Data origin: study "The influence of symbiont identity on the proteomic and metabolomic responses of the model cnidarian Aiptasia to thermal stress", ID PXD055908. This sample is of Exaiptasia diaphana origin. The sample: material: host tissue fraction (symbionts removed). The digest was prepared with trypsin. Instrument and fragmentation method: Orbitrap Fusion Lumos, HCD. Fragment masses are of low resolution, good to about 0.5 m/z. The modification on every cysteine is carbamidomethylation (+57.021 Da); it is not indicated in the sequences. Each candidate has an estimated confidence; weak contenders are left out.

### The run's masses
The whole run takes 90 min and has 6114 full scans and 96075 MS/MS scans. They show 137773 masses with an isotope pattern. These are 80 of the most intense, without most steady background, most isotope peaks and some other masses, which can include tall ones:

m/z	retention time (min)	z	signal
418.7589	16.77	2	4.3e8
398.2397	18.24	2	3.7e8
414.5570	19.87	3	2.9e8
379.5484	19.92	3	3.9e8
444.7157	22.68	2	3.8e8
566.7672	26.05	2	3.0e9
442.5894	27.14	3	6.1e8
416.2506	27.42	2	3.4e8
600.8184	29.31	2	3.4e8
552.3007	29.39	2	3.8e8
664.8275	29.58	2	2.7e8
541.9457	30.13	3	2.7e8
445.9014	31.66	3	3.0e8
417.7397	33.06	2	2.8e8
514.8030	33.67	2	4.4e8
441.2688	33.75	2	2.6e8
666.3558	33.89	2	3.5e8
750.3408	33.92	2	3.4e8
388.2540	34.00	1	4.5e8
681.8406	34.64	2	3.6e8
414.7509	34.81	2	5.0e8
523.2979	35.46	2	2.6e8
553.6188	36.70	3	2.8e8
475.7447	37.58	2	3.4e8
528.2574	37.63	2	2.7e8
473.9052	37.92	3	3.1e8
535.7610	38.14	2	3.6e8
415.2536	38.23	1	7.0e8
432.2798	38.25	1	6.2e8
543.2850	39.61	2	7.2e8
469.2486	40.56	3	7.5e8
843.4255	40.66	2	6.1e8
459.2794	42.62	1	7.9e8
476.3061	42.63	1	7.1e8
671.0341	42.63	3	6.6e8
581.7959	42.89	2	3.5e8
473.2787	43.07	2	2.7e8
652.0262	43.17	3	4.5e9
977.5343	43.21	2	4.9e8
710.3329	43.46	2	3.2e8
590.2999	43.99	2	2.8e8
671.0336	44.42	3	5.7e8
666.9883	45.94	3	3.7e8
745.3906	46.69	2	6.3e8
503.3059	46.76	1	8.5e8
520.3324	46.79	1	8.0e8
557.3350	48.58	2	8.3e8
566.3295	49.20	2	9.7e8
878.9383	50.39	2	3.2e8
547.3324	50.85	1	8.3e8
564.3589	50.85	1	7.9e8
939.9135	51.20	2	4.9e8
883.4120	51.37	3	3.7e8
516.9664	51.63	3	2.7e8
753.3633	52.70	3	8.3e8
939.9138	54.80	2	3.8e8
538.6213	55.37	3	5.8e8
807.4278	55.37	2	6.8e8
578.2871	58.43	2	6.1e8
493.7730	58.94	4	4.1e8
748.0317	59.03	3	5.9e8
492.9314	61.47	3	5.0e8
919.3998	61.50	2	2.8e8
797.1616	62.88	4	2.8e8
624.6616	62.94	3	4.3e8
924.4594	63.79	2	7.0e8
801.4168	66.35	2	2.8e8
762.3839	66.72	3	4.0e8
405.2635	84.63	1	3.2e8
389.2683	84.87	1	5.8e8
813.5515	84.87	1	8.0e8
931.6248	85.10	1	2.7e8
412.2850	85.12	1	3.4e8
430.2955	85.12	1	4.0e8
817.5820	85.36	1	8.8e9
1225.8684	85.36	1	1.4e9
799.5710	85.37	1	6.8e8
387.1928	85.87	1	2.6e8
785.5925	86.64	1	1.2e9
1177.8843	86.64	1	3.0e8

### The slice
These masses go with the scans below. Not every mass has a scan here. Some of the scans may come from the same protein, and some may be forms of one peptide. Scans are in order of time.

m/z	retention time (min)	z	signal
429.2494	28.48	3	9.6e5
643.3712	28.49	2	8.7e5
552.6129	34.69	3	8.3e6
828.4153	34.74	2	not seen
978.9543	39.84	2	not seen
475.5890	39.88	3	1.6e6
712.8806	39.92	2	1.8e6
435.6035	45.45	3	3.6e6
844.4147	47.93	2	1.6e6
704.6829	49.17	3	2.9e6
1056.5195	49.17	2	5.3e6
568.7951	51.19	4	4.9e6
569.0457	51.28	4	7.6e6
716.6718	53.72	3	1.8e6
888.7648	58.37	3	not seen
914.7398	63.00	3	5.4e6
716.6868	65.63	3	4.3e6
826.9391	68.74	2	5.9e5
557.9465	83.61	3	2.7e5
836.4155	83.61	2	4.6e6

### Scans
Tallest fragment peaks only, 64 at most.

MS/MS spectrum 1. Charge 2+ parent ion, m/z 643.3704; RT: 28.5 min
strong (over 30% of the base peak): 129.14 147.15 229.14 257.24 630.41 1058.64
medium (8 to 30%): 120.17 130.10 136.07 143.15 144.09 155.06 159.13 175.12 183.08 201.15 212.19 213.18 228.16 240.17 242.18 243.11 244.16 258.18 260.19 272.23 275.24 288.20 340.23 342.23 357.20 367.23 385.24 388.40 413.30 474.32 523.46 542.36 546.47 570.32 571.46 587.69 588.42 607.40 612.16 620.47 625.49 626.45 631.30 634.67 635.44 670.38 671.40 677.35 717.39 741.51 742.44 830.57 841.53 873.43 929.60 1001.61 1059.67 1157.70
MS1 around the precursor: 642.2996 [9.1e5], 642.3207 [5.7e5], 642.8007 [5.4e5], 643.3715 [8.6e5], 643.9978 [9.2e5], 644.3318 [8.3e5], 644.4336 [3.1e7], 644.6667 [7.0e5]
Ions assigned: 147.15 is y(1); 275.24 is y(2); 388.40 is y(3); 588.42 is y(5); 717.39 is y(6); 830.57 is y(7); 929.60 is y(8); 1058.64 is y(9); 1157.70 is y(10); 228.16 is b(2); 357.20 is b(3); 129.14 is y(1)-H2O; 257.24 is y(2)-H2O; 340.23 is b(3)-NH3; 634.67 is prec-H2O++; 1059.67 is y(9) 13C
First choice: KVEVLEAELQK
Estimated confidence: firm, 99%

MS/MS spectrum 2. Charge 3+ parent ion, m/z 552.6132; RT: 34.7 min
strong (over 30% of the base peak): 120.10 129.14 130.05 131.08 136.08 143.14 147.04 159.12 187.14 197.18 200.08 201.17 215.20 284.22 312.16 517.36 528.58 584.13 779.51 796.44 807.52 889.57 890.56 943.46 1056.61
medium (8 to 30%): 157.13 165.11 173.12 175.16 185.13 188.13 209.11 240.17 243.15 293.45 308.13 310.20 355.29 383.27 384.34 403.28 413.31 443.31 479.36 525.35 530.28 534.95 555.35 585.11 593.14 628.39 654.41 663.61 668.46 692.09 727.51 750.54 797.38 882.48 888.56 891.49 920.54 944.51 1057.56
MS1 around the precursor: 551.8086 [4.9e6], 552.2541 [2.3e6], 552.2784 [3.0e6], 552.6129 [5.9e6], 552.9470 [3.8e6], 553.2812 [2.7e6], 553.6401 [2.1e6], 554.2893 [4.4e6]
Ions assigned: 147.04 is y(1); 284.22 is y(2); 727.51 is y(6); 943.46 is y(8); 1056.61 is y(9); 528.58 is y(9)++; 593.14 is y(10)++; 628.39 is y(11)++; 443.31 is y(12)+++; 243.15 is b(2); 129.14 is y(1)-H2O; 312.16 is b(3)-H2O; 383.27 is b(4)-H2O; 215.20 is a(2); 944.51 is y(8) 13C; 1057.56 is y(9) 13C
First choice: ELSAAQLSENTLDHK
Estimated confidence: firm, 99%

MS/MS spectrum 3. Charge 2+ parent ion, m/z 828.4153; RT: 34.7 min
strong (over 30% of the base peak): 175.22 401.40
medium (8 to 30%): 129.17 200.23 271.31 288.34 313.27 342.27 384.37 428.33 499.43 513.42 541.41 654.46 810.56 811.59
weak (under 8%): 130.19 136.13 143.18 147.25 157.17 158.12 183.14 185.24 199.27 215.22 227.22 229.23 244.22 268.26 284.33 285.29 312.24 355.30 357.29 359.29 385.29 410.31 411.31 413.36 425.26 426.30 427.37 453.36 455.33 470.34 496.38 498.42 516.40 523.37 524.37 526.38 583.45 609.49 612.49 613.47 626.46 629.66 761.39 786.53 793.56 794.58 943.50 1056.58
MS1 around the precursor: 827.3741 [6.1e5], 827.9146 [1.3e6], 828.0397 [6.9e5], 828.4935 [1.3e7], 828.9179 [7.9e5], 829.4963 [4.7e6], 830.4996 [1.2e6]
Same neutral mass as scan 2, in a different charge state and at about the same time. Shared peaks include scan 2's y(1), y(2), y(8) and y(9).
Ions assigned: 147.25 is y(1); 284.33 is y(2); 943.50 is y(8); 1056.58 is y(9); 401.40 is b(4); 129.17 is y(1)-H2O; 312.24 is b(3)-H2O; 215.22 is a(2)
First choice: ELSAAQLSENTLDHK
Estimated confidence: good, 95%

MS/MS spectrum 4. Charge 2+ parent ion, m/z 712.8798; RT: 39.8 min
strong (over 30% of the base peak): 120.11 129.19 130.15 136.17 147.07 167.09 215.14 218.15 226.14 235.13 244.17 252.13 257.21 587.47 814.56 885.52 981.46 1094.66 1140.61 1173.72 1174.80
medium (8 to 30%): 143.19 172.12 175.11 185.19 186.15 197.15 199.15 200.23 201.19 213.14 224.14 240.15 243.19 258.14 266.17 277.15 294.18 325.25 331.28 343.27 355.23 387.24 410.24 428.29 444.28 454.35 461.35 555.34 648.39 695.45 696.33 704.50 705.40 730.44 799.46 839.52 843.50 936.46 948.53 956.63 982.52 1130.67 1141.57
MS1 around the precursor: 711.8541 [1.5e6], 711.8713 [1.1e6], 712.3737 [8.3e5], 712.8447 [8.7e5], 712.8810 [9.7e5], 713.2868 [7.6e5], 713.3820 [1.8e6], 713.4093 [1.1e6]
Ions assigned: 147.07 is y(1); 218.15 is y(2); 331.28 is y(3); 444.28 is y(4); 410.24 is y(7)++; 948.53 is y(8); 1173.72 is y(10); 587.47 is y(10)++; 252.13 is b(2); 705.40 is b(6); 981.46 is b(8); 1094.66 is b(9); 129.19 is y(1)-H2O; 200.23 is y(2)-H2O; 201.19 is y(2)-NH3; 555.34 is y(5)-H2O; 235.13 is b(2)-NH3; 224.14 is a(2); 120.11 is imm(F); 982.52 is b(8) 13C; 1174.80 is y(10) 13C
First choice: NHPQEVFEIIAK
Estimated confidence: firm, 99%

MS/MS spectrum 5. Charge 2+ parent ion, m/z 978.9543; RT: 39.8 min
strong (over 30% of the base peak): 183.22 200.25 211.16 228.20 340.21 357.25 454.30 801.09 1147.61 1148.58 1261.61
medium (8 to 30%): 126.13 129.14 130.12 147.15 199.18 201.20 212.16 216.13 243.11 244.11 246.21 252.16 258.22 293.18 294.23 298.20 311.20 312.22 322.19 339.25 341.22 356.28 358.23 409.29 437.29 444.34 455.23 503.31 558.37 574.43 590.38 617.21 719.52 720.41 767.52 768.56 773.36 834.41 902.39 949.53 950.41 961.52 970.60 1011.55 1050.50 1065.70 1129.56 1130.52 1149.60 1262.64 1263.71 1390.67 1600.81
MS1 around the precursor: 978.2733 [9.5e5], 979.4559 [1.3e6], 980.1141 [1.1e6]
Ions assigned: 147.15 is y(1); 246.21 is y(2); 503.31 is y(4); 590.38 is y(5); 719.52 is y(6); 834.41 is y(7); 949.53 is y(8); 1050.50 is y(9); 1147.61 is y(10); 574.43 is y(10)++; 1261.61 is y(11); 1390.67 is y(12); 1600.81 is y(14); 801.09 is y(14)++; 228.20 is b(2); 357.25 is b(3); 454.30 is b(4); 129.14 is y(1)-H2O; 1129.56 is y(10)-H2O; 211.16 is b(2)-NH3; 339.25 is b(3)-H2O; 340.21 is b(3)-NH3; 437.29 is b(4)-NH3; 200.25 is a(2); 455.23 is b(4) 13C; 720.41 is y(6) 13C; 950.41 is y(8) 13C; 1148.58 is y(10) 13C; 1262.64 is y(11) 13C
First choice: NLEPLENPTDDESQEVK
Estimated confidence: firm, 99%

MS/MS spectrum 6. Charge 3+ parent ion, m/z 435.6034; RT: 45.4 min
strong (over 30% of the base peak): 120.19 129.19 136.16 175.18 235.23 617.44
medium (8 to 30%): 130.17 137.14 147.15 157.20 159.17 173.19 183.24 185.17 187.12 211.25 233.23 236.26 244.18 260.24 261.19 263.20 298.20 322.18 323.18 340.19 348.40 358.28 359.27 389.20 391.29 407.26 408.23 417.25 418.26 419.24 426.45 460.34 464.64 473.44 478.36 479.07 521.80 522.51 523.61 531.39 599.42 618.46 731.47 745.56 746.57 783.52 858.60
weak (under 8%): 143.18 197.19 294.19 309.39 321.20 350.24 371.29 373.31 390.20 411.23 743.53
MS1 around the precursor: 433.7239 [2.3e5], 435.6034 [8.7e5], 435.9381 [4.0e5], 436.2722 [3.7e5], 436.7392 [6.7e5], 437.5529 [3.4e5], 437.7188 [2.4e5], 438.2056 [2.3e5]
Ions assigned: 147.15 is y(1); 260.24 is y(2); 407.26 is y(3); 617.44 is y(5); 309.39 is y(5)++; 745.56 is y(6); 373.31 is y(6)++; 858.60 is y(7); 478.36 is y(8)++; 521.80 is y(9)++; 263.20 is b(2); 350.24 is b(3); 129.19 is y(1)-H2O; 235.23 is a(2); 322.18 is a(3); 120.19 is imm(F); 136.16 is imm(Y); 618.46 is y(5) 13C; 746.57 is y(6) 13C
First choice: YVSPIKPLFIK
Estimated confidence: firm, 99%

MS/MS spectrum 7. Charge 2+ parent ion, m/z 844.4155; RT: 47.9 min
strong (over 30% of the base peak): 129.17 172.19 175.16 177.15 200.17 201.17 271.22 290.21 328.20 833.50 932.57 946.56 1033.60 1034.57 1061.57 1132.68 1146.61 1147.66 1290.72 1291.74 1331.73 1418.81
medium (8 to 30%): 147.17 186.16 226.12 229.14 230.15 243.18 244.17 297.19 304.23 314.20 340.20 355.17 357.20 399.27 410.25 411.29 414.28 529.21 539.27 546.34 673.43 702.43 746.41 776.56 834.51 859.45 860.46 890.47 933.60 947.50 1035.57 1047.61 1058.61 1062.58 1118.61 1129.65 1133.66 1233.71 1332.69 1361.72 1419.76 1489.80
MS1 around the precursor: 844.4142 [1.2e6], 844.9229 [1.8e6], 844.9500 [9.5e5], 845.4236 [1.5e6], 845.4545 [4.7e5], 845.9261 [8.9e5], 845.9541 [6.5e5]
Ions assigned: 175.16 is y(1); 673.43 is y(5); 859.45 is y(7); 946.56 is y(8); 1033.60 is y(9); 1146.61 is y(10); 1331.73 is y(12); 229.14 is b(2); 357.20 is b(3); 414.28 is b(4); 399.27 is y(3)-NH3; 1129.65 is y(10)-NH3; 340.20 is b(3)-NH3; 860.46 is y(7) 13C; 947.50 is y(8) 13C; 1034.57 is y(9) 13C; 1147.66 is y(10) 13C; 1332.69 is y(12) 13C
First choice: DLQGQISSGEQELQR
Estimated confidence: firm, 99%

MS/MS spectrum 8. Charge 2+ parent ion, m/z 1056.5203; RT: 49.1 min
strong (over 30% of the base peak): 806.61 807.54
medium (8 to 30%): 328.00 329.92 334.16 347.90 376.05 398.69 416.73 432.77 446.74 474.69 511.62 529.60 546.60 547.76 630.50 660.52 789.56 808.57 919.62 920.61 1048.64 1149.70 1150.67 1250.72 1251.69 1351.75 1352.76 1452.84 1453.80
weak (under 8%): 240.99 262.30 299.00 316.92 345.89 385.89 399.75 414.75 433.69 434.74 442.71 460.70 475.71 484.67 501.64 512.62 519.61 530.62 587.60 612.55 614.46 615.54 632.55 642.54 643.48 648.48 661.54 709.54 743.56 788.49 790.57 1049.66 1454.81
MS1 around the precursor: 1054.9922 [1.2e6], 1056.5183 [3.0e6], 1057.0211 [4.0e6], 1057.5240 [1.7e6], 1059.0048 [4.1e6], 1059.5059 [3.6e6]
Ions assigned: 709.54 is y(6); 806.61 is y(7); 919.62 is y(8); 1048.64 is y(9); 1149.70 is y(10); 1250.72 is y(11); 1351.75 is y(12); 1452.84 is y(13); 660.52 is b(7); 788.49 is y(7)-H2O; 789.56 is y(7)-NH3; 642.54 is b(7)-H2O; 743.56 is b(8)-H2O; 632.55 is a(7); 661.54 is b(7) 13C; 790.57 is y(7)-NH3 13C; 807.54 is y(7) 13C; 920.61 is y(8) 13C; 1049.66 is y(9) 13C; 1150.67 is y(10) 13C; 1251.69 is y(11) 13C; 1352.76 is y(12) 13C; 1453.80 is y(13) 13C
First choice: ISDSGSITTTTELPYNVGEK
Estimated confidence: firm, 99%

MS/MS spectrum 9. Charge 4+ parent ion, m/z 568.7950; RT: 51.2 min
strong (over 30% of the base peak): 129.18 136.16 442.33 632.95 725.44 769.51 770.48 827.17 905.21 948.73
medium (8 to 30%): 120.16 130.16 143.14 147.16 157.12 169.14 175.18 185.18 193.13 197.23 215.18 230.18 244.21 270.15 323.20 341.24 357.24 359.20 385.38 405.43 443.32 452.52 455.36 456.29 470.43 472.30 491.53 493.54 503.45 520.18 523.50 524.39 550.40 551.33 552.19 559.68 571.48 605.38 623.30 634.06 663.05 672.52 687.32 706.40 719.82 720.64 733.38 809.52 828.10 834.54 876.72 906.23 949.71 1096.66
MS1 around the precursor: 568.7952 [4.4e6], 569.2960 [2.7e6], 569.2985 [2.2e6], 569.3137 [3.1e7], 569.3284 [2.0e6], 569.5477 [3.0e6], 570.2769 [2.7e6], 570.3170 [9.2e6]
Ions assigned: 175.18 is y(1); 442.33 is y(4); 605.38 is y(5); 733.38 is y(6); 491.53 is y(8)++; 1096.66 is y(9); 769.51 is y(13)++; 827.17 is y(14)++; 876.72 is y(15)++; 905.21 is y(16)++; 948.73 is y(17)++; 632.95 is y(17)+++; 687.32 is y(18)+++; 706.40 is y(19)+++; 725.44 is y(20)+++; 157.12 is b(2); 270.15 is y(2)-H2O; 359.20 is b(4)-H2O; 129.18 is a(2); 719.82 is b(14)++ or y(12)++; 120.16 is imm(F); 136.16 is imm(Y); 443.32 is y(4) 13C
First choice: VGGYSGVDVDKVDFTKYPGLR
Estimated confidence: firm, 99%

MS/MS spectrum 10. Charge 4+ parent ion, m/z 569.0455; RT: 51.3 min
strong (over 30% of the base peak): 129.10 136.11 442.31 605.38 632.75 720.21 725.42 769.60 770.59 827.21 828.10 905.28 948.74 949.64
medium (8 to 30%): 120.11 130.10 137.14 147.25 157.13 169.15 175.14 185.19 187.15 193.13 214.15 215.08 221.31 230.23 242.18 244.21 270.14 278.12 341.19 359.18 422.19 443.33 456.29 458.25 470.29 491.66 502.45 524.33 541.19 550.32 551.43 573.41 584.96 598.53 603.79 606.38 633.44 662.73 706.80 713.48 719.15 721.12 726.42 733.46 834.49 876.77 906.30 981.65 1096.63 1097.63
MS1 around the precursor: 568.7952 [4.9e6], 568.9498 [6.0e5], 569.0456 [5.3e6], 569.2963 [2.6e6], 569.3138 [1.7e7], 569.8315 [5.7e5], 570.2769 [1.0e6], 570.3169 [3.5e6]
Ions assigned: 175.14 is y(1); 442.31 is y(4); 605.38 is y(5); 733.46 is y(6); 981.65 is y(8); 1096.63 is y(9); 598.53 is y(10)++; 769.60 is y(13)++; 827.21 is y(14)++; 876.77 is y(15)++; 584.96 is y(15)+++; 905.28 is y(16)++; 948.74 is y(17)++; 632.75 is y(17)+++; 725.42 is y(20)+++; 157.13 is b(2); 214.15 is b(3); 359.18 is b(4)-H2O; 129.10 is a(2); 662.73 is y(11)++ or b(19)+++; 720.21 is y(12)++ or b(14)++; 120.11 is imm(F); 136.11 is imm(Y); 443.33 is y(4) 13C; 606.38 is y(5) 13C; 1097.63 is y(9) 13C
First choice: VGGYSGVDVDKVDFTKYPGLR with an M+1 precursor
Estimated confidence: firm, 99%

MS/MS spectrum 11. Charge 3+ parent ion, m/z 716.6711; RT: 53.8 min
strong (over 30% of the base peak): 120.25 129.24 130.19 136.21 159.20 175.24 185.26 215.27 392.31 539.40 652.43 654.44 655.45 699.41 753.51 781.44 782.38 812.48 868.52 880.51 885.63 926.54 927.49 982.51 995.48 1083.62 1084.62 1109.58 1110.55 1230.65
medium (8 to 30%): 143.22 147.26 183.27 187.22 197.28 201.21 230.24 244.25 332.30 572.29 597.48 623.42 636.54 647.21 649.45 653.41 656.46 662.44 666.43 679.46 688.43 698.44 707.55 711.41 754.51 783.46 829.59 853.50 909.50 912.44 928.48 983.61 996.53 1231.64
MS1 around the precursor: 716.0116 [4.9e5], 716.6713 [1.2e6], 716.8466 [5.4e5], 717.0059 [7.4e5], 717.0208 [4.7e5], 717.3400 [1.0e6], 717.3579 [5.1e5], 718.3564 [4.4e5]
Ions assigned: 147.26 is y(1); 392.31 is y(4); 539.40 is y(5); 652.43 is y(6); 812.48 is y(7); 926.54 is y(8); 187.22 is b(2); 666.43 is b(6); 781.44 is b(7); 880.51 is b(8); 995.48 is b(9); 1109.58 is b(10); 129.24 is y(1)-H2O; 230.24 is y(2)-H2O; 909.50 is y(8)-NH3; 159.20 is a(2); 120.25 is imm(F); 782.38 is b(7) 13C; 927.49 is y(8) 13C; 996.53 is b(9) 13C; 1110.55 is b(10) 13C
First choice: SVLHNDDVDNINCLFSGTK
Estimated confidence: firm, 99%

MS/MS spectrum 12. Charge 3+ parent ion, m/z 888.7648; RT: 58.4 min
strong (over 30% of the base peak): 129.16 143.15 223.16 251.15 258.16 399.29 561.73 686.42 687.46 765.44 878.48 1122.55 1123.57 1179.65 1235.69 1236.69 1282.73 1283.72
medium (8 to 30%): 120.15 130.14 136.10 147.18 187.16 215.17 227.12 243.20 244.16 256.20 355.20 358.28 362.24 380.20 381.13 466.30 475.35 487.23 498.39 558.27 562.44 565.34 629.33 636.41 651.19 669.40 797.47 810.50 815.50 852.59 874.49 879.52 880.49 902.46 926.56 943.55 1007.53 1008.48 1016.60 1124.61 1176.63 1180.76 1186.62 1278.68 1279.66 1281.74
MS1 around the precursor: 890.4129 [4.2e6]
Ions assigned: 147.18 is y(1); 362.24 is y(3); 475.35 is y(4); 686.42 is y(6); 815.50 is y(7); 943.55 is y(8); 1186.62 is y(10); 243.20 is b(2); 565.34 is b(5); 636.41 is b(6); 765.44 is b(7); 878.48 is b(8); 1007.53 is b(9); 1122.55 is b(10); 561.73 is b(10)++; 1235.69 is b(11); 129.16 is y(1)-H2O; 669.40 is y(6)-NH3; 215.17 is a(2); 466.30 is a(4); 687.46 is y(6) 13C; 1123.57 is b(10) 13C; 1236.69 is b(11) 13C
First choice: LENHAAELEDLIEDQQEPNLNTK with an M+1 precursor
Estimated confidence: firm, 99%

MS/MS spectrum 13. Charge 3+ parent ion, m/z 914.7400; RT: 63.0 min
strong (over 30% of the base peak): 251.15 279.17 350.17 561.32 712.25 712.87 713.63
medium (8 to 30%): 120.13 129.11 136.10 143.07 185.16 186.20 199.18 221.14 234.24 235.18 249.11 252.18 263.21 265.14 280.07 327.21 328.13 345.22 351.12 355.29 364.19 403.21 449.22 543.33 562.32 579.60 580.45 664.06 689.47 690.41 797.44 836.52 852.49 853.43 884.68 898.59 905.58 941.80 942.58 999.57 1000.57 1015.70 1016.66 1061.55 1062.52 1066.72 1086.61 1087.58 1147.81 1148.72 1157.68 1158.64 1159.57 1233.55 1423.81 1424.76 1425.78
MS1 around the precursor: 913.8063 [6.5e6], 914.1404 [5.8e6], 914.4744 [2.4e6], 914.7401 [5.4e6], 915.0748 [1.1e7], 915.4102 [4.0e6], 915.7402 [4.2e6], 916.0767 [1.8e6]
Ions assigned: 234.24 is y(2); 561.32 is y(5); 689.47 is y(6); 852.49 is y(7); 999.57 is y(8); 1086.61 is y(9); 1233.55 is y(10); 797.44 is y(14)++; 884.68 is y(16)++; 1015.70 is y(18)++; 1147.81 is y(20)++; 279.17 is b(2); 350.17 is b(3); 449.22 is b(4); 129.11 is y(1)-H2O; 543.33 is y(5)-H2O; 251.15 is a(2); 345.22 is y(3)-H2O or y(6)++; 120.13 is imm(F); 136.10 is imm(Y); 351.12 is b(3) 13C; 562.32 is y(5) 13C; 690.41 is y(6) 13C; 853.43 is y(7) 13C; 1000.57 is y(8) 13C; 1087.58 is y(9) 13C
First choice: DYAVYTFDSSSGDTFSFYKPTESK
Estimated confidence: firm, 99%

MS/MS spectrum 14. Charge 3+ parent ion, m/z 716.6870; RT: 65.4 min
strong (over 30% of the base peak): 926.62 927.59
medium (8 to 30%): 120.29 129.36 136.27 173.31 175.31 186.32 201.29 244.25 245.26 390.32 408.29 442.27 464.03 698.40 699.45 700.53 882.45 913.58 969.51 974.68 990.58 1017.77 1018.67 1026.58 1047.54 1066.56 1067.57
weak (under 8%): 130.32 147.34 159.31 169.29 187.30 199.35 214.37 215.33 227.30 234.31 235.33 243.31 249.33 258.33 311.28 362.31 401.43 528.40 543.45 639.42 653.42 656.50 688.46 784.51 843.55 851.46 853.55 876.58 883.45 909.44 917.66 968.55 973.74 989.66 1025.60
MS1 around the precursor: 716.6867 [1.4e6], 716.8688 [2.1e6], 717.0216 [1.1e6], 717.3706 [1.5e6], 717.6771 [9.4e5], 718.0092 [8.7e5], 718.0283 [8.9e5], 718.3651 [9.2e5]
Ions assigned: 147.34 is y(1); 234.31 is y(2); 528.40 is y(4); 882.45 is y(7); 969.51 is y(8); 1066.56 is y(9); 464.03 is y(11)+++; 917.66 is y(15)++; 1017.77 is y(17)++; 201.29 is b(2); 639.42 is y(5)-H2O; 120.29 is imm(F); 159.31 is imm(W); 883.45 is y(7) 13C; 1067.57 is y(9) 13C
First choice: ISLETVDHWPSPQEFFSK with an M+1 precursor
Estimated confidence: firm, 99%

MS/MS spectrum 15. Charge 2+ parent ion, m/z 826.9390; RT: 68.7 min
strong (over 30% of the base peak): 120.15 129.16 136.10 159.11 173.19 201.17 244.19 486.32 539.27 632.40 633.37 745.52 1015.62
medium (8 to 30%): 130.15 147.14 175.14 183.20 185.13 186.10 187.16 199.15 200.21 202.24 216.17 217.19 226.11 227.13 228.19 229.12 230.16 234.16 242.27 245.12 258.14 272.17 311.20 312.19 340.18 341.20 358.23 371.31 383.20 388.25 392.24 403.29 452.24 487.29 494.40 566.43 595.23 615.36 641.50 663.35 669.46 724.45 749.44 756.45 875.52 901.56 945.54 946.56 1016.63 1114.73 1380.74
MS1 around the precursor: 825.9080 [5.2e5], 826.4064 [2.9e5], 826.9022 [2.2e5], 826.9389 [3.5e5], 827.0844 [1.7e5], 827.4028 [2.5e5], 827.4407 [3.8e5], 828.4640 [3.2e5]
Ions assigned: 147.14 is y(1); 388.25 is y(3); 632.40 is y(5); 745.52 is y(6); 901.56 is y(8); 1015.62 is y(9); 1114.73 is y(10); 229.12 is b(2); 392.24 is b(3); 539.27 is b(4); 129.16 is y(1)-H2O; 258.14 is y(2)-NH3; 371.31 is y(3)-NH3; 615.36 is y(5)-NH3; 201.17 is a(2); 724.45 is a(6); 120.15 is imm(F); 136.10 is imm(Y); 633.37 is y(5) 13C; 1016.63 is y(9) 13C
First choice: DIYM(+15.99)VNGVIPFLQK
Estimated confidence: firm, 99%

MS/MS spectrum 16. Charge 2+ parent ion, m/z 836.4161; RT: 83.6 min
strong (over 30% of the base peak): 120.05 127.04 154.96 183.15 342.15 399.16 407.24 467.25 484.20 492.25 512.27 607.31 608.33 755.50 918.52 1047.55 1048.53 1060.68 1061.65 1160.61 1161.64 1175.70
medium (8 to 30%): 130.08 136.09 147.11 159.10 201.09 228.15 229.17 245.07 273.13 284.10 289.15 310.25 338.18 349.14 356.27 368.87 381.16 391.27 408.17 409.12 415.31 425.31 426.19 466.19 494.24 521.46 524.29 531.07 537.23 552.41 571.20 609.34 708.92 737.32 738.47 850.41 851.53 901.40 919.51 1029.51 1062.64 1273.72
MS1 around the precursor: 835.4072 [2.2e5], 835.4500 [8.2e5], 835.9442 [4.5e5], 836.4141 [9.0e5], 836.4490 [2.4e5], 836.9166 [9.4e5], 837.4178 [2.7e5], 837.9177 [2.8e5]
Ions assigned: 147.11 is y(1); 407.24 is y(3); 521.46 is y(4); 608.33 is y(5); 755.50 is y(6); 918.52 is y(7); 1047.55 is y(8); 524.29 is y(8)++; 1160.61 is y(9); 1273.72 is y(10); 154.96 is b(2); 284.10 is b(3); 399.16 is b(4); 512.27 is b(5); 130.08 is y(1)-NH3; 738.47 is y(6)-NH3; 1029.51 is y(8)-H2O; 381.16 is b(4)-H2O; 494.24 is b(5)-H2O; 607.31 is b(6)-H2O; 127.04 is a(2); 737.32 is y(6)-H2O or b(7)-NH3; 120.05 is imm(F); 136.09 is imm(Y); 609.34 is y(5) 13C; 919.51 is y(7) 13C; 1048.53 is y(8) 13C; 1161.64 is y(9) 13C
First choice: GPEDLIEYFSNFLK
Estimated confidence: firm, 99%

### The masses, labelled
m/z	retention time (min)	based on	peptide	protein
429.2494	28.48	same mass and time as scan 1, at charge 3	KVEVLEAELQK	Uncharacterized protein (A0A913YCJ2)
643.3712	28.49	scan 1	KVEVLEAELQK	Uncharacterized protein (A0A913YCJ2)
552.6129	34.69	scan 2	ELSAAQLSENTLDHK	Potassium channel domain-containing protein (A0A913YRU6)
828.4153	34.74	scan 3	ELSAAQLSENTLDHK	Potassium channel domain-containing protein (A0A913YRU6)
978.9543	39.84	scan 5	NLEPLENPTDDESQEVK	Potassium channel domain-containing protein (A0A913YRU6)
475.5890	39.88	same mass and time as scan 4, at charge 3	NHPQEVFEIIAK	Potassium channel domain-containing protein (A0A913YRU6)
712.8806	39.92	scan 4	NHPQEVFEIIAK	Potassium channel domain-containing protein (A0A913YRU6)
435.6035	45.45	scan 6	YVSPIKPLFIK	JmjC domain-containing protein (A0A913Y2M2)
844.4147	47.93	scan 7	DLQGQISSGEQELQR	Uncharacterized protein (A0A913YCJ2)
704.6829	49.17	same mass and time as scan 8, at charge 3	ISDSGSITTTTELPYNVGEK	Uncharacterized protein (A0A913X7I8)
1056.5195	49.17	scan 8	ISDSGSITTTTELPYNVGEK	Uncharacterized protein (A0A913X7I8)
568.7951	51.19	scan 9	VGGYSGVDVDKVDFTKYPGLR	JmjC domain-containing protein (A0A913Y2M2)
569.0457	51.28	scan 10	VGGYSGVDVDKVDFTKYPGLR with an M+1 precursor	JmjC domain-containing protein (A0A913Y2M2)
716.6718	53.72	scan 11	SVLHNDDVDNINCLFSGTK	JmjC domain-containing protein (A0A913Y2M2)
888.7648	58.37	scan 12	LENHAAELEDLIEDQQEPNLNTK with an M+1 precursor	JmjC domain-containing protein (A0A913Y2M2)
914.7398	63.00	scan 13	DYAVYTFDSSSGDTFSFYKPTESK	Uncharacterized protein (A0A913X7I8)
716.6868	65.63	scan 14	ISLETVDHWPSPQEFFSK with an M+1 precursor	JmjC domain-containing protein (A0A913Y2M2)
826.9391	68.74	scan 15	DIYM(+15.99)VNGVIPFLQK	JmjC domain-containing protein (A0A913Y2M2)
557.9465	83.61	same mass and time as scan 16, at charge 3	GPEDLIEYFSNFLK	JmjC domain-containing protein (A0A913Y2M2)
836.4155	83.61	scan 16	GPEDLIEYFSNFLK	JmjC domain-containing protein (A0A913Y2M2)

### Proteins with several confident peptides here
- Scans 1 and 7: 2 peptides of Uncharacterized protein (A0A913YCJ2). These scans cover residues 36-46 and 88-102 of its 177 residues.
- Scans 2, 3, 4 and 5: 3 peptides of Potassium channel domain-containing protein (A0A913YRU6). These scans cover residues 61-75 and 405-433 of its 557 residues.
- Scans 6, 9, 10, 11, 12, 14, 15 and 16: 7 peptides of JmjC domain-containing protein (A0A913Y2M2). These scans cover residues 47-75, 133-146, 178-196, 216-236, 319-332 and 404-426 of its 436 residues.
- Scans 8 and 13: 2 peptides of Uncharacterized protein (A0A913X7I8). These scans cover residues 44-67 and 74-93 of its 4367 residues.